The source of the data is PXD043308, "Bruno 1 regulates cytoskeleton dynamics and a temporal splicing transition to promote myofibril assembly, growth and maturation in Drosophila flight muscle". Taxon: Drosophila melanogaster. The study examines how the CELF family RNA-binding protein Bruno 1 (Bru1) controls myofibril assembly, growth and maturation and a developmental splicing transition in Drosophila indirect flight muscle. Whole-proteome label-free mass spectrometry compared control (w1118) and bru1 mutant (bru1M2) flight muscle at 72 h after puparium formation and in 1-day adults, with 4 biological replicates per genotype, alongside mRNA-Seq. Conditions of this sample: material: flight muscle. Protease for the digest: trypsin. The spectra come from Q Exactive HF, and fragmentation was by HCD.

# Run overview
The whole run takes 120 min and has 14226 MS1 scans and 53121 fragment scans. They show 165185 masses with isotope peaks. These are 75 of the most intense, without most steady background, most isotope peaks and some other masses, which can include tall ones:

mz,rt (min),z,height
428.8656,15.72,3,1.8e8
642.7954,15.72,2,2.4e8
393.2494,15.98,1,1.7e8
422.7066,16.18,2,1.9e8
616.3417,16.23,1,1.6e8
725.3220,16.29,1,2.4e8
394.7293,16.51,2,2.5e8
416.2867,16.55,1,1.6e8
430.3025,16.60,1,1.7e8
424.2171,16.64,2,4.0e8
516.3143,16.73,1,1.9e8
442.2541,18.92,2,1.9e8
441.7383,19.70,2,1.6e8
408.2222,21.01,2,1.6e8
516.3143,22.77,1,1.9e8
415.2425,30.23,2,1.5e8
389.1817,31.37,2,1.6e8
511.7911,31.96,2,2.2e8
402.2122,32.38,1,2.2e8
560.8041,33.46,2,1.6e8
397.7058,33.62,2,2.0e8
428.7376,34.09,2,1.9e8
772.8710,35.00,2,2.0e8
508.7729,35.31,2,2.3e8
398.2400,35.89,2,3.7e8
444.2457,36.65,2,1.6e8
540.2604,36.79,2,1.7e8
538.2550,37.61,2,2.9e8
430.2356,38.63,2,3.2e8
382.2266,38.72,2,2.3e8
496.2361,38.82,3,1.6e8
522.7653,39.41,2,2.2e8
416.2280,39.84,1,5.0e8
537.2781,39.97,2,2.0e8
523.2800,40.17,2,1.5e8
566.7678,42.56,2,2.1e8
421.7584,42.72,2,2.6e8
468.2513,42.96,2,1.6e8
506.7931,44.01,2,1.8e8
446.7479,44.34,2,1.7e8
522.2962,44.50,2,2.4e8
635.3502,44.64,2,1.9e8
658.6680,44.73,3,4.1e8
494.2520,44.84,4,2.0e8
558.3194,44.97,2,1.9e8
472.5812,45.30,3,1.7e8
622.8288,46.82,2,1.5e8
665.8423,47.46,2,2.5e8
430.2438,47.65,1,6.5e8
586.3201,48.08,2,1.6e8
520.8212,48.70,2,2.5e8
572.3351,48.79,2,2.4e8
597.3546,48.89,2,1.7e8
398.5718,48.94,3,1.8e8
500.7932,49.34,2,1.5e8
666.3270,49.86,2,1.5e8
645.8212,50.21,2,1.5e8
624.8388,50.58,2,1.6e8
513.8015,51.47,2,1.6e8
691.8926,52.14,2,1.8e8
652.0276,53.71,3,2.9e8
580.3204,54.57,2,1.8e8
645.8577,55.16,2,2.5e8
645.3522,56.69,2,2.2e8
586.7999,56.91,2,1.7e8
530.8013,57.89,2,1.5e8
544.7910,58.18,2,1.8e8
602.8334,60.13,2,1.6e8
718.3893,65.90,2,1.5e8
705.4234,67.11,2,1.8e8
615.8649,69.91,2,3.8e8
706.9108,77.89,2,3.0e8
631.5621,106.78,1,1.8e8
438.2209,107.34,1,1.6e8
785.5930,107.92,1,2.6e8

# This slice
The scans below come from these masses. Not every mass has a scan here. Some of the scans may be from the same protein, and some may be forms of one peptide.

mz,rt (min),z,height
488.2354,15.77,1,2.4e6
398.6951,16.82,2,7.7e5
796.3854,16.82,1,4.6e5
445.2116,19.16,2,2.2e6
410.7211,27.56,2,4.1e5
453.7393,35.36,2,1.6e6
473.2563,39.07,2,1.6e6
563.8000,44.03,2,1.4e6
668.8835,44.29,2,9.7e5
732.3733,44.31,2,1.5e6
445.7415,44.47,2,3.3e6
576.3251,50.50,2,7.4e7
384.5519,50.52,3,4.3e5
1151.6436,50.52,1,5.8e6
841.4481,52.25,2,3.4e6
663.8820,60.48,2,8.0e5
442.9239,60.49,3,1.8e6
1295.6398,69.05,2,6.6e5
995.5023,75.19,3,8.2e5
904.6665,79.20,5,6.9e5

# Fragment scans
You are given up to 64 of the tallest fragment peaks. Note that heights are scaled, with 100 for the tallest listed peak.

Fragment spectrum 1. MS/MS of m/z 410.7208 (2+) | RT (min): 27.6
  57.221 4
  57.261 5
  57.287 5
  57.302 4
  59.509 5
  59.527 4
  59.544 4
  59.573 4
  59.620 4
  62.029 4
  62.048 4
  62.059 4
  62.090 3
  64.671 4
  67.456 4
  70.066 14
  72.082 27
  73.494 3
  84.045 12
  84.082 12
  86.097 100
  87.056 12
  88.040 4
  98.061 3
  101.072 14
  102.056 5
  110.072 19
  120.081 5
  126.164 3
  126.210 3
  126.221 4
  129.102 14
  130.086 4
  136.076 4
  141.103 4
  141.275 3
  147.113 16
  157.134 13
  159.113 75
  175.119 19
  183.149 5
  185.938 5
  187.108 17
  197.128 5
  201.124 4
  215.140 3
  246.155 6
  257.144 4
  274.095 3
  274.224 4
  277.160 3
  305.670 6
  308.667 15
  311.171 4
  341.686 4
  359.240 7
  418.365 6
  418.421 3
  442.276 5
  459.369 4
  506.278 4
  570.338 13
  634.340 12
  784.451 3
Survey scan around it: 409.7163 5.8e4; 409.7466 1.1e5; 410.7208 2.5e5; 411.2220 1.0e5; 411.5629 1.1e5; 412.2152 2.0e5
Fragment ions:
175.119: y1 +R
246.155: y2 +A
359.240: y3 +L
506.278: y4 +M(+15.99)
634.340: y5 +Q
187.108: b2 +SV
442.276: y4-CH4SO
570.338: y5-CH4SO
159.113: a2
72.082: immonium V
84.045: immonium Q-NH3
86.097: immonium L/I
101.072: immonium Q
Possible sequences:
#1 SVQM(+15.99)LAR 0.99
Protein: GEO06356p1 (Uev1A, Q9VRL1)

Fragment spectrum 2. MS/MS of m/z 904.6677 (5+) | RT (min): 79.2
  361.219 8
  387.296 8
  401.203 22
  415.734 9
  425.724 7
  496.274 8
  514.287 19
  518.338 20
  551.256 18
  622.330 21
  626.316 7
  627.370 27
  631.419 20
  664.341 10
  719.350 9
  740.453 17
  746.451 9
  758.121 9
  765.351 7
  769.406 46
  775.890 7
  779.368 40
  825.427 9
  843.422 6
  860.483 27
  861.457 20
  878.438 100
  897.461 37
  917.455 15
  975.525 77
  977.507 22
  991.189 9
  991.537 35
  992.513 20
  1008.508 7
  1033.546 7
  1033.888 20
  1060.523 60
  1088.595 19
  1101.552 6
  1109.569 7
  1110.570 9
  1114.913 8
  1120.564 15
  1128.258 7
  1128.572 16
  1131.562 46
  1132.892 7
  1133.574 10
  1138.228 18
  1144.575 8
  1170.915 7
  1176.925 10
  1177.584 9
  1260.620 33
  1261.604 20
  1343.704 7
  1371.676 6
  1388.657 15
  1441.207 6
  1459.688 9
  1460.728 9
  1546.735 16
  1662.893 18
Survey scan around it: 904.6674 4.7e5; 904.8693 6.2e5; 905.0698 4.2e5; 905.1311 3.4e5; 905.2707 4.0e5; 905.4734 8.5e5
Fragment ions: none
Possible sequences: unassigned

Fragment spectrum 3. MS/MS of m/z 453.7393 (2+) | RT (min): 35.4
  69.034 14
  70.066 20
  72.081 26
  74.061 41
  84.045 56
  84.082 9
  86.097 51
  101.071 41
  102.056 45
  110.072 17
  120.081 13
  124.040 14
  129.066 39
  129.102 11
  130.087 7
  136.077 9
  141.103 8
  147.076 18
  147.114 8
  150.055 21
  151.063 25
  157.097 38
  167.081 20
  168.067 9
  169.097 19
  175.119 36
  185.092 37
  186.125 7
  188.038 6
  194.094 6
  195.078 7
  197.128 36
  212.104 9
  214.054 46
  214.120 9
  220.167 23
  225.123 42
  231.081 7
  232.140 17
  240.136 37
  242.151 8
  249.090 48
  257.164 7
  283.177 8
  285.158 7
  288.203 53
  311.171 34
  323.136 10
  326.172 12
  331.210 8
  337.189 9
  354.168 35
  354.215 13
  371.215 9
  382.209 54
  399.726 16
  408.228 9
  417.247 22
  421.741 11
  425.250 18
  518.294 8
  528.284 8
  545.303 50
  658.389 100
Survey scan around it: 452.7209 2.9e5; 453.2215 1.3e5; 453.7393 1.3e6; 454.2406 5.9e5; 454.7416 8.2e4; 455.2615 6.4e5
Fragment ions:
175.119: y1 +R
288.203: y2 +I
417.247: y3 +E
545.303: y4 +Q
658.389: y5 +L
249.090: b2 +TM(+15.99)
528.284: y4-NH3
185.092: b2-CH4SO
231.081: b2-H2O
74.061: a1
421.741: p-CH4SO^2
84.045: immonium E-H2O
86.097: immonium L/I
101.071: immonium Q
102.056: immonium E
Possible sequences:
#1 TM(+15.99)LQEIR 0.99
Protein: GEO06356p1 (Uev1A, Q9VRL1)

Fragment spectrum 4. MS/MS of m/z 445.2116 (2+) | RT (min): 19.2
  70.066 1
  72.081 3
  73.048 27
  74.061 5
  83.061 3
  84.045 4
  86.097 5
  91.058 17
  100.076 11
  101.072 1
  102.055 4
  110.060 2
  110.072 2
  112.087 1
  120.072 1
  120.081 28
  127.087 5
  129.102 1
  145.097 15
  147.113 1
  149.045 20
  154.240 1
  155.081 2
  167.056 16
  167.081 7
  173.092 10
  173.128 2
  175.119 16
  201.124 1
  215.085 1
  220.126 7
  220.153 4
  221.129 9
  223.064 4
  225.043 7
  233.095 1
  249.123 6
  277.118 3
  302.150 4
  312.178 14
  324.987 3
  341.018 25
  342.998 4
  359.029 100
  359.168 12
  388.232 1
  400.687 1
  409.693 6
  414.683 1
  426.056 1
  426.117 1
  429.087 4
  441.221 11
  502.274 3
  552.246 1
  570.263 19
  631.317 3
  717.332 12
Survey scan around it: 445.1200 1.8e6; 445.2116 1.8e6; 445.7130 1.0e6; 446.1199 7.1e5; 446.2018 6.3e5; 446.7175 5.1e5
Fragment ions:
175.119: y1 +R
312.178: y2 +H
441.221: y3 +E
570.263: y4 +E
717.332: y5 +F
359.168: y5^2
409.693: y6^2 +T
173.092: b2 +AT
400.687: y6-H2O^2
155.081: b2-H2O
302.150: b3-H2O
145.097: a2
74.061: immonium T
84.045: immonium E-H2O
102.055: immonium E
110.072: immonium H
112.087: immonium R-NH3
120.081: immonium F
Possible sequences:
#1 ATFEEHR 0.99
Protein: Dipeptidase B, isoform A (Dip-B, Q9VFQ9)

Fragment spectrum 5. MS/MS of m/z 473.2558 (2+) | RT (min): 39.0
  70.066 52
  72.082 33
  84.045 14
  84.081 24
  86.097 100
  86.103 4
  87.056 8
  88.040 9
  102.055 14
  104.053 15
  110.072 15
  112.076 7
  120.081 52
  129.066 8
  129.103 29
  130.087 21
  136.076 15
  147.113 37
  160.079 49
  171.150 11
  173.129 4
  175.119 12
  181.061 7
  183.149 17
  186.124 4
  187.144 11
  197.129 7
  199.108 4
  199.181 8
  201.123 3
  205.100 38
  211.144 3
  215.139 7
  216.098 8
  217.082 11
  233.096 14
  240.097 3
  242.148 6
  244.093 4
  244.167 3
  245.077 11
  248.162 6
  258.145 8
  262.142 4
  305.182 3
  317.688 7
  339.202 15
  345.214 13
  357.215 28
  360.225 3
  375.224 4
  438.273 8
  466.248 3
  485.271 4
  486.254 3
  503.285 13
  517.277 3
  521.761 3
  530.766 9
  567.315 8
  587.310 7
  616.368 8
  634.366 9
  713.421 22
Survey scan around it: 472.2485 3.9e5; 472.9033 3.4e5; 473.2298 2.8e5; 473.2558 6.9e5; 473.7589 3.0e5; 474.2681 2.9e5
Fragment ions:
147.113: y1 +K
375.224: y3 +VE
503.285: y4 +Q
616.368: y5 +I
713.421: y6 +P
357.215: y6^2
233.096: b2 +MT
129.103: y1-H2O
130.087: y1-NH3
258.145: y2-H2O
485.271: y4-H2O
486.254: y4-NH3
205.100: a2
183.149: int. PI-CO
199.108: int. TP
211.144: int. PI
242.148: int. IQ
339.202: int. PIQ
438.273: int. PIQV
567.315: int. PIQVE
70.066: immonium P
72.082: immonium V
84.045: immonium E-H2O
84.081: immonium K-NH3
86.097: immonium L/I
102.055: immonium E
104.053: immonium M
Possible sequences:
#1 MTPIQVEK 0.99
Protein: Dipeptidase B, isoform A (Dip-B, Q9VFQ9)

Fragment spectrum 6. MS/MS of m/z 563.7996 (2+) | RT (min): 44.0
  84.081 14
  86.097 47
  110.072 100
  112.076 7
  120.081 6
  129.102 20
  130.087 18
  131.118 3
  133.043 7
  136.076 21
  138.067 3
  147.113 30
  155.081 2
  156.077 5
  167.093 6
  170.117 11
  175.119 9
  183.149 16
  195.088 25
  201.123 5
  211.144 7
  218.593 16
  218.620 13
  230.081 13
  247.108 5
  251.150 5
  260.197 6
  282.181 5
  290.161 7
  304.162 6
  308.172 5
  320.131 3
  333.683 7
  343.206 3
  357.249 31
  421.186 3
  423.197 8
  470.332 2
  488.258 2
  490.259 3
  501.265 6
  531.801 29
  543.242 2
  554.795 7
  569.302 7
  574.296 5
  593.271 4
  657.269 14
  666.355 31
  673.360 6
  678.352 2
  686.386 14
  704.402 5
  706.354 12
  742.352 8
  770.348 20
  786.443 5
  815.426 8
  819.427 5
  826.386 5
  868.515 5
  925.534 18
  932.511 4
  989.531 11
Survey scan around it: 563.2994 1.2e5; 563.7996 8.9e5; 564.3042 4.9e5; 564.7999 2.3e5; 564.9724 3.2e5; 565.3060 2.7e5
Fragment ions:
147.113: y1 +K
260.197: y2 +I
357.249: y3 +P
470.332: y4 +L
704.402: y6 +SM(+15.99)
819.427: y7 +D
932.511: y8 +L
989.531: y9 +G
195.088: b2 +HG
308.172: b3 +L
423.197: b4 +D
657.269: b6 +SM(+15.99)
770.348: b7 +L
129.102: y1-H2O
130.087: y1-NH3
686.386: y6-H2O
868.515: y8-CH4SO
925.534: y9-CH4SO
290.161: b3-H2O
593.271: b6-CH4SO
320.131: b6-H2O^2
706.354: b7-CH4SO
167.093: a2
742.352: a7
531.801: p-CH4SO^2
554.795: p-H2O^2
183.149: int. LP-CO
211.144: int. LP
84.081: immonium K-NH3
86.097: immonium L/I
110.072: immonium H
Possible sequences:
#1 HGLDSM(+15.99)LPIK 0.99
Protein: Dipeptidase B, isoform A (Dip-B, Q9VFQ9)

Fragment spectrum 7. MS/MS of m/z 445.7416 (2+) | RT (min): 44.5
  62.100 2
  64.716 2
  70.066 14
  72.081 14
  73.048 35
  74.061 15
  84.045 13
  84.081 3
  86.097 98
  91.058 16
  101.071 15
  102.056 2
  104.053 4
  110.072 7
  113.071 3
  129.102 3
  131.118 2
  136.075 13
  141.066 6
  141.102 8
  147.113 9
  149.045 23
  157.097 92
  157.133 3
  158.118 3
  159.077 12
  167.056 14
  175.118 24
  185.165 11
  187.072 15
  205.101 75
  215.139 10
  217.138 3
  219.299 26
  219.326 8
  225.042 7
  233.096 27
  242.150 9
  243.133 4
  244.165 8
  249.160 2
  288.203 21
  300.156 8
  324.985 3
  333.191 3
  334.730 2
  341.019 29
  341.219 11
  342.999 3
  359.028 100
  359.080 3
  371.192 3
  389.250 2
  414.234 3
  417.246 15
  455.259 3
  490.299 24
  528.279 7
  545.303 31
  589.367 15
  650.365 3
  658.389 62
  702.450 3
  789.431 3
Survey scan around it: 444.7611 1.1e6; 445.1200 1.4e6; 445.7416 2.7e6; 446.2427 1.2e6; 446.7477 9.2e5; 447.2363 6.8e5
Compared with scan 3, this peptide measures about 16.00 Da lighter. The peaks in common include that scan's y1, y2, y3, y4 and y5. Shifted by that mass: that scan's b2 to 233.096.
Fragment ions:
175.118: y1 +R
288.203: y2 +I
417.246: y3 +E
545.303: y4 +Q
658.389: y5 +L
789.431: y6 +M
233.096: b2 +TM
528.279: y4-NH3
74.061: a1
205.101: a2
371.192: int. LQE
84.045: immonium E-H2O
86.097: immonium L/I
101.071: immonium Q
102.056: immonium E
104.053: immonium M
Possible sequences:
#1 TMLQEIR 0.99
Protein: GEO06356p1 (Uev1A, Q9VRL1)

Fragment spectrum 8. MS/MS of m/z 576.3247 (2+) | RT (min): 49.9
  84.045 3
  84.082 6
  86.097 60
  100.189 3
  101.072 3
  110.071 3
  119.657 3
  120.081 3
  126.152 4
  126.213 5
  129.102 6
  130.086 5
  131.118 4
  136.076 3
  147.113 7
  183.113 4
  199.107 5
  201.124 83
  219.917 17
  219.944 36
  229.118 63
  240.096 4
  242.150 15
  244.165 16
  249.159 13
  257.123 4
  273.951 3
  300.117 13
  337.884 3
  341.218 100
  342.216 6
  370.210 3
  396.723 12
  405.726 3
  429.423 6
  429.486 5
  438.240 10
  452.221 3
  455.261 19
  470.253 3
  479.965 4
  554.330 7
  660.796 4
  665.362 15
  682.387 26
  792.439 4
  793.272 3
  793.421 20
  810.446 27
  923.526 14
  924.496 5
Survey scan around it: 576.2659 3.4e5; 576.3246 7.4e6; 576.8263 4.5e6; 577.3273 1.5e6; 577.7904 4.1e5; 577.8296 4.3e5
Fragment ions:
147.113: y1 +K
244.165: y2 +P
341.218: y3 +P
455.261: y4 +N
554.330: y5 +V
682.387: y6 +Q
810.446: y7 +Q
405.726: y7^2
923.526: y8 +L
229.118: b2 +DL
129.102: y1-H2O
130.086: y1-NH3
665.362: y6-NH3
793.421: b7-H2O
201.124: a2
242.150: int. LQ
257.123: int. QQ
370.210: int. LQQ
84.045: immonium Q-NH3
84.082: immonium K-NH3
86.097: immonium L/I
101.072: immonium Q
Possible sequences:
#1 DLLQQVNPPK 0.99
Protein: Isoform BABDB of Myosin heavy chain, muscle (Mhc, P05661-3) (or a close relative)

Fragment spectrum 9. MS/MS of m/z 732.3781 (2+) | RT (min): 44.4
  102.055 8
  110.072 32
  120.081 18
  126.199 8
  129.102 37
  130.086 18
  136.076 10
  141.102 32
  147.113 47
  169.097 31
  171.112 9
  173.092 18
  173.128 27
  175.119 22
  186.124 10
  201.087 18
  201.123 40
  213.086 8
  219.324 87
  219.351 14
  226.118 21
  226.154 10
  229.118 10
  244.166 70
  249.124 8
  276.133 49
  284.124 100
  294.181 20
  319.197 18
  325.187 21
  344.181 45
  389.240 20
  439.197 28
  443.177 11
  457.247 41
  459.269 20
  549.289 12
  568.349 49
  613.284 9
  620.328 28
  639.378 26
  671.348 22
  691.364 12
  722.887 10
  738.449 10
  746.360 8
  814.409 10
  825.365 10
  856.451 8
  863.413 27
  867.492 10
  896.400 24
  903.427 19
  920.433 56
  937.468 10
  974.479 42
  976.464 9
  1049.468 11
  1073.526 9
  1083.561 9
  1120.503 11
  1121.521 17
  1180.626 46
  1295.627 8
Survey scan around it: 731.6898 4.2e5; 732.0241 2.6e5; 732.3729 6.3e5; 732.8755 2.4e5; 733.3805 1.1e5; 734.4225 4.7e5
Fragment ions:
147.113: y1 +K
244.166: y2 +P
568.349: y5 +PQV
639.378: y6 +A
738.449: y7 +V
867.492: y8 +E
1083.561: y10 +SE
1180.626: y11 +P
1295.627: y12 +D
169.097: b2 +PA
284.124: b3 +D
825.365: b8
896.400: b9 +A
1121.521: b11 +PQ
129.102: y1-H2O
130.086: y1-NH3
226.154: y2-H2O
141.102: a2
325.187: int. PQV
443.177: int. PSEE
613.284: int. PSEEVA
102.055: immonium E
Possible sequences:
#1 PADPSEEVAPQVPK 0.90
Protein: Synaptosomal-associated protein 25 (Snap25, P36975)

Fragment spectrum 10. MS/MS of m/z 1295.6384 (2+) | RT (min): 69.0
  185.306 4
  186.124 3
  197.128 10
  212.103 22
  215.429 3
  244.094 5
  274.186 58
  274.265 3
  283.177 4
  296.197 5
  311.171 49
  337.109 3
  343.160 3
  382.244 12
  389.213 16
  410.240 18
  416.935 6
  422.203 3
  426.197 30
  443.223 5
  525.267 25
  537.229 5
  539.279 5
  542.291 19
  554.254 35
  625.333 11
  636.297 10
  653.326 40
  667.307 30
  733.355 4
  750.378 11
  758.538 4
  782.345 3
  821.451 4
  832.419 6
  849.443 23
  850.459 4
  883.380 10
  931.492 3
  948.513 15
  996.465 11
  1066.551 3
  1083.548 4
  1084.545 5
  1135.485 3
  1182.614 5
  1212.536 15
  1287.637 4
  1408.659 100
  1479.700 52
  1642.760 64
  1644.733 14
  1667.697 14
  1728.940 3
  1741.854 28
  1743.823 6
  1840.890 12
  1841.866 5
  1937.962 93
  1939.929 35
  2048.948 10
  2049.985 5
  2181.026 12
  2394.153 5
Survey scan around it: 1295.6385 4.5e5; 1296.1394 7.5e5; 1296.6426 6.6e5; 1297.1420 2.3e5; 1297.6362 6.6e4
Fragment ions:
274.186: y2 +VR
389.213: y3 +D
667.307: y5 +YD
883.380: y7 +TD
996.465: y8 +L
1212.536: y10 +SE
1408.659: y12 +PV
1479.700: y13 +A
1642.760: y14 +Y
1840.890: y16 +VV
1937.962: y17 +P
2181.026: y19 +DQ
2394.153: y21 +NV
197.128: b2 +VP
311.171: b3 +N
410.240: b4 +V
525.267: b5 +D
653.326: b6 +Q
750.378: b7 +P
849.443: b8 +V
948.513: b9 +V
1182.614: b11 +YA
636.297: b6-NH3
733.355: b7-NH3
832.419: b8-NH3
931.492: b9-NH3
283.177: a3
382.244: a4
625.333: a6
821.451: a8
212.103: int. PN
244.094: int. DQ
296.197: int. PVV
343.160: int. VDQ
426.197: int. PNVD
554.254: int. PNVDQ
Possible sequences:
#1 VPNVDQPVVYAPVSELTDYDDVR 0.99
Protein: Dipeptidase B, isoform A (Dip-B, Q9VFQ9)

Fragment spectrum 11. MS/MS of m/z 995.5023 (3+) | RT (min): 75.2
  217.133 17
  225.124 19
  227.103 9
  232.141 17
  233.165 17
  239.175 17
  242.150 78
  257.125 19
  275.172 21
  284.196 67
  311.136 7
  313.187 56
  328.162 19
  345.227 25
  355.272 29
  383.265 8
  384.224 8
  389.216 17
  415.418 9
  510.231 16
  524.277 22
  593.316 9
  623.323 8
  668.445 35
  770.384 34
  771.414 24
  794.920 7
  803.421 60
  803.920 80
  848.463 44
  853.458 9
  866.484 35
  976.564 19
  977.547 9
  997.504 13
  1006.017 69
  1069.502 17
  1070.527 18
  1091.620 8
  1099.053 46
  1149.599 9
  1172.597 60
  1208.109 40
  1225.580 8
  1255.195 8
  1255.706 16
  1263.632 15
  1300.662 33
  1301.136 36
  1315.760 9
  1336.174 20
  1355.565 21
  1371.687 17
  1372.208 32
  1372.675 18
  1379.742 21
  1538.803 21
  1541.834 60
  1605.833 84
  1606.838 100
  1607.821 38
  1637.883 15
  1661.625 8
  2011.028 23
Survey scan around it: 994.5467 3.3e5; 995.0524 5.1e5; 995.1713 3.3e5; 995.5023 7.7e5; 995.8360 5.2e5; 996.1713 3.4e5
Fragment ions:
275.172: y3 +AGK
389.216: y4 +N
623.323: y6 +SF
770.384: y7 +F
1069.502: y10 +PSD
1225.580: y11 +R
1538.803: y14 +SIL
1637.883: y15 +V
2011.028: y18 +PFE
1006.017: y18^2
1099.053: y20^2 +GE
1172.597: y21^2 +F
1208.109: y22^2 +A
1300.662: y24^2 +GQ
1336.174: y25^2 +A
1371.687: y26^2 +A
242.150: b2 +LQ
313.187: b3 +A
384.224: b4 +A
1070.527: b11
997.504: y18-NH3^2
1263.632: y23-NH3^2
225.124: b2-NH3
257.125: int. AGQ
328.162: int. QAAG
Possible sequences:
#1 LQAAGQAFGEPFEVSILRPSDFSFNAGK as its M+1 isotope 0.95
Protein: Dipeptidase B, isoform A (Dip-B, Q9VFQ9)

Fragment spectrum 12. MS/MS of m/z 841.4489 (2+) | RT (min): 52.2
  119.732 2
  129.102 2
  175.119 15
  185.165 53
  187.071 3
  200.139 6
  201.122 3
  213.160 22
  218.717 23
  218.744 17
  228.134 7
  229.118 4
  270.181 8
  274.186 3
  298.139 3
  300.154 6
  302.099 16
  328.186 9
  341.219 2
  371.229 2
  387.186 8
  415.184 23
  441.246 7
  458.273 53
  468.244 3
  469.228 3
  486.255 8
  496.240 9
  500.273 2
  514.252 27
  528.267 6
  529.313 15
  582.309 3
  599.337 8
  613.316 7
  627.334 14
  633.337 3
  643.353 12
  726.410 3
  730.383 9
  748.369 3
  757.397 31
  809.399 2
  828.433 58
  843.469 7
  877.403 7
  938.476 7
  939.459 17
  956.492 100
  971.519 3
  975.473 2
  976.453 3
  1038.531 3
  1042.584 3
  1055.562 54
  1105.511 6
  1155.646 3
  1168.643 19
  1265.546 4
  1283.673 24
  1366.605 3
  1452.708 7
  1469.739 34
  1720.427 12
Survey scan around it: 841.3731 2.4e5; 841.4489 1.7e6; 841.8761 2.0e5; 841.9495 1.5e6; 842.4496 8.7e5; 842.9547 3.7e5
Fragment ions:
175.119: y1 +R
274.186: y2 +V
458.273: y4 +PS
529.313: y5 +A
643.353: y6 +N
757.397: y7 +N
828.433: y8 +A
956.492: y9 +Q
1055.562: y10 +V
1168.643: y11 +L
1283.673: y12 +D
1469.739: y14 +GE
213.160: b2 +VI
270.181: b3 +G
514.252: b5 +ED
627.334: b6 +L
726.410: b7 +V
441.246: y4-NH3
938.476: y9-H2O
939.459: y9-NH3
1038.531: y10-NH3
633.337: y12-H2O^2
1452.708: y14-NH3
496.240: b5-H2O
185.165: a2
486.255: a5
599.337: a6
187.071: int. GE
200.139: int. VQ-CO
201.122: int. DL-CO
228.134: int. VQ
229.118: int. DL
300.154: int. IGE
302.099: int. GED
328.186: int. DLV
341.219: int. LVQ
415.184: int. IGED
Possible sequences:
#1 VIGEDLVQANNAPSVR 0.99
Protein: Dipeptidase B, isoform A (Dip-B, Q9VFQ9)

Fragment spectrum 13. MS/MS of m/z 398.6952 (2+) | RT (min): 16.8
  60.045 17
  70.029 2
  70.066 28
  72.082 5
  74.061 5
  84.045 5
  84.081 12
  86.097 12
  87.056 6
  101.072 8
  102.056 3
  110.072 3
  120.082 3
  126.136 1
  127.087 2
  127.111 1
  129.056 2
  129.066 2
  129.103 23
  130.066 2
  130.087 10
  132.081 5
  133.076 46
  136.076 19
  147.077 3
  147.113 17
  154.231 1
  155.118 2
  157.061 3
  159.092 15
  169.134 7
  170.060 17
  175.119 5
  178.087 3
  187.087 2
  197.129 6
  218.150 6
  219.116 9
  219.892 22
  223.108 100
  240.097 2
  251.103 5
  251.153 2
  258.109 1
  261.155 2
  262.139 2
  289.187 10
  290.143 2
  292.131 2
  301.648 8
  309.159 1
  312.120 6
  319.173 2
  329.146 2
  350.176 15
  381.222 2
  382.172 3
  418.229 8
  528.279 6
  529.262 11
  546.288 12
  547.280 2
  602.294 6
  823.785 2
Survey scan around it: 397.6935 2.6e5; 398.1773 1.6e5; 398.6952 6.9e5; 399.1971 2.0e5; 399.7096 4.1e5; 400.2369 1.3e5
Fragment ions:
147.113: y1 +K
218.150: y2 +A
289.187: y3 +A
418.229: y4 +E
546.288: y5 +Q
251.103: b2 +SY
129.103: y1-H2O
130.087: y1-NH3
528.279: y5-H2O
529.262: y5-NH3
60.045: a1
223.108: a2
240.097: int. QE-H2O
258.109: int. QE
292.131: int. YQ
329.146: int. QEA
84.045: immonium E-H2O
84.081: immonium K-NH3
101.072: immonium Q
102.056: immonium E
136.076: immonium Y
Possible sequences:
#1 SYQEAAK 0.99
Protein: Dipeptidase B, isoform A (Dip-B, Q9VFQ9)

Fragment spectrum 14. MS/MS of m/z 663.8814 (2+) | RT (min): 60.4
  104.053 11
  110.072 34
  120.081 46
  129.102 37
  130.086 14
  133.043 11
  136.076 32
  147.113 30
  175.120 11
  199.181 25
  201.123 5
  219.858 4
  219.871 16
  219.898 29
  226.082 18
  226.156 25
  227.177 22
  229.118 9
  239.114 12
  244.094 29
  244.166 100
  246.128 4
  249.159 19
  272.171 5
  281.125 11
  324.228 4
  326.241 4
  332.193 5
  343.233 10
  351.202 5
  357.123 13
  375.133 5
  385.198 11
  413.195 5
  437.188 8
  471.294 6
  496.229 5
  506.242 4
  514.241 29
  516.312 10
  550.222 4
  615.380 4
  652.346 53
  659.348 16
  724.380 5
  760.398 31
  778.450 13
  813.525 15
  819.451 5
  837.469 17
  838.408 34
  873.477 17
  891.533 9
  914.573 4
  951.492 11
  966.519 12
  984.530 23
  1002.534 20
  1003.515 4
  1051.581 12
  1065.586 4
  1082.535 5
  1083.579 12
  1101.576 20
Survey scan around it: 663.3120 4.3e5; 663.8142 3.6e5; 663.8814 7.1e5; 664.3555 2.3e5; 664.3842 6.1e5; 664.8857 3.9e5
Fragment ions:
147.113: y1 +K
244.166: y2 +P
343.233: y3 +V
813.525: y7
914.573: y8 +T
413.195: b4
514.241: b5 +T
724.380: b7 +PL
837.469: b8 +L
984.530: b9 +F
129.102: y1-H2O
130.086: y1-NH3
226.156: y2-H2O
496.229: b5-H2O
819.451: b8-H2O
966.519: b9-H2O
1065.586: b10-H2O
385.198: a4
324.228: int. PLL
471.294: int. PLLF
110.072: immonium H
120.081: immonium F
Possible sequences:
#1 AGFHTPLLFVPK 0.99
Protein: Dipeptidase B, isoform A (Dip-B, Q9VFQ9)
Probably mixed in: ENMLGEPGFGFK, charge 2, m/z 663.31; its peaks: b2 244.094, y3 351.202, b3 375.133, y6 652.346, y8 838.408, y9 951.492, y10 1082.535

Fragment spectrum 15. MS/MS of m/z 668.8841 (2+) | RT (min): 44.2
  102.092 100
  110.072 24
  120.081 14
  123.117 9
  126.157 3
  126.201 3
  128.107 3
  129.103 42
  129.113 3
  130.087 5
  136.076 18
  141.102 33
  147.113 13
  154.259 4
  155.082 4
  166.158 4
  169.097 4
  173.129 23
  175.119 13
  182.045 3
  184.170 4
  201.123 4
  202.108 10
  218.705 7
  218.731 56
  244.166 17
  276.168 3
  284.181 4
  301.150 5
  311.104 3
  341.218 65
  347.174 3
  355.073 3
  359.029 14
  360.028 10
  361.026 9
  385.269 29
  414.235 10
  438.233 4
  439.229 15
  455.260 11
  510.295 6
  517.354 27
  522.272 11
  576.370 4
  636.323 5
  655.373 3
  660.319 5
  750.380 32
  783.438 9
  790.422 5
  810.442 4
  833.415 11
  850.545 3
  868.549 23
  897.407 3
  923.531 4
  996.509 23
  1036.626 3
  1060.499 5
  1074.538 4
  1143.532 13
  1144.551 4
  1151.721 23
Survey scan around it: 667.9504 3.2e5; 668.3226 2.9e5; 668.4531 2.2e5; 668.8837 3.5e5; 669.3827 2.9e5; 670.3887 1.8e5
Compared with scan 8, this peptide measures about 185.12 Da heavier. Shared peaks include scan 8's y1, y2, y3, y4, y7 and y8. Moved by the same mass: scan 8's b2 to 414.235 (b3 here).
Fragment ions:
147.113: y1 +K
244.166: y2 +P
341.218: y3 +P
455.260: y4 +N
810.442: y7 +QQV
923.531: y8 +L
1036.626: y9 +L
301.150: b2 +K(+57.02)D
414.235: b3 +L
655.373: b5 +LQ
783.438: b6 +Q
129.103: y1-H2O
130.087: y1-NH3
438.233: y4-NH3
510.295: b4-NH3
Possible sequences:
#1 K(+57.02)DLLQQVNPPK 0.55
#2 (+57.02)-KDLLQQVNPPK 0.10
#3 KD(+57.02)LLQQVNPPK 0.10
#4 other 0.25
Too few site-determining ions to place the modification firmly.
Protein: Isoform BABDB of Myosin heavy chain, muscle (Mhc, P05661-3) (or a close relative), if the peptide is right

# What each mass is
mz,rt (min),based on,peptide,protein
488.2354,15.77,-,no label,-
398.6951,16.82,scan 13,SYQEAAK,Dip-B
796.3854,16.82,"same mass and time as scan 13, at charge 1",SYQEAAK,Dip-B
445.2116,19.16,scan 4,ATFEEHR,Dip-B
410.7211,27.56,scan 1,SVQM(+15.99)LAR,Uev1A
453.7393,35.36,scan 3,TM(+15.99)LQEIR,Uev1A
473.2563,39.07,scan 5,MTPIQVEK,Dip-B
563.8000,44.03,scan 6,HGLDSM(+15.99)LPIK,Dip-B
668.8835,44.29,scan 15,K(+57.02)DLLQQVNPPK (uncertain),"Mhc (or a close relative), if the peptide is right"
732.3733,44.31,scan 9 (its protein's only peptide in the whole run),PADPSEEVAPQVPK,Snap25 (rests on one peptide)
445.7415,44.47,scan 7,TMLQEIR,Uev1A
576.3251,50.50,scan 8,DLLQQVNPPK,Mhc (or a close relative)
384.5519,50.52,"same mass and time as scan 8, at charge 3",DLLQQVNPPK,Mhc (or a close relative)
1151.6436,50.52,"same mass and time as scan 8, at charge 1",DLLQQVNPPK,Mhc (or a close relative)
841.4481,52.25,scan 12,VIGEDLVQANNAPSVR,Dip-B
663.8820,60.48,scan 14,AGFHTPLLFVPK,Dip-B
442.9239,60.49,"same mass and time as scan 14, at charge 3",AGFHTPLLFVPK,Dip-B
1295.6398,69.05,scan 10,VPNVDQPVVYAPVSELTDYDDVR,Dip-B
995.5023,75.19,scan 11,LQAAGQAFGEPFEVSILRPSDFSFNAGK as its M+1 isotope,Dip-B
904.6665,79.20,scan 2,no label,-

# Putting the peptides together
- Scans 1, 3 and 7: 2 peptides of GEO06356p1 (Uev1A, Q9VRL1). These scans cover residues 104-110 and 119-125 of its 145 residues.
- Scans 4, 5, 6, 10, 11, 12, 13 and 14: 8 peptides of Dipeptidase B, isoform A (Dip-B, Q9VFQ9). These scans cover residues 39-45, 60-89, 98-109, 185-192, 403-446 and 467-476 of its 508 residues.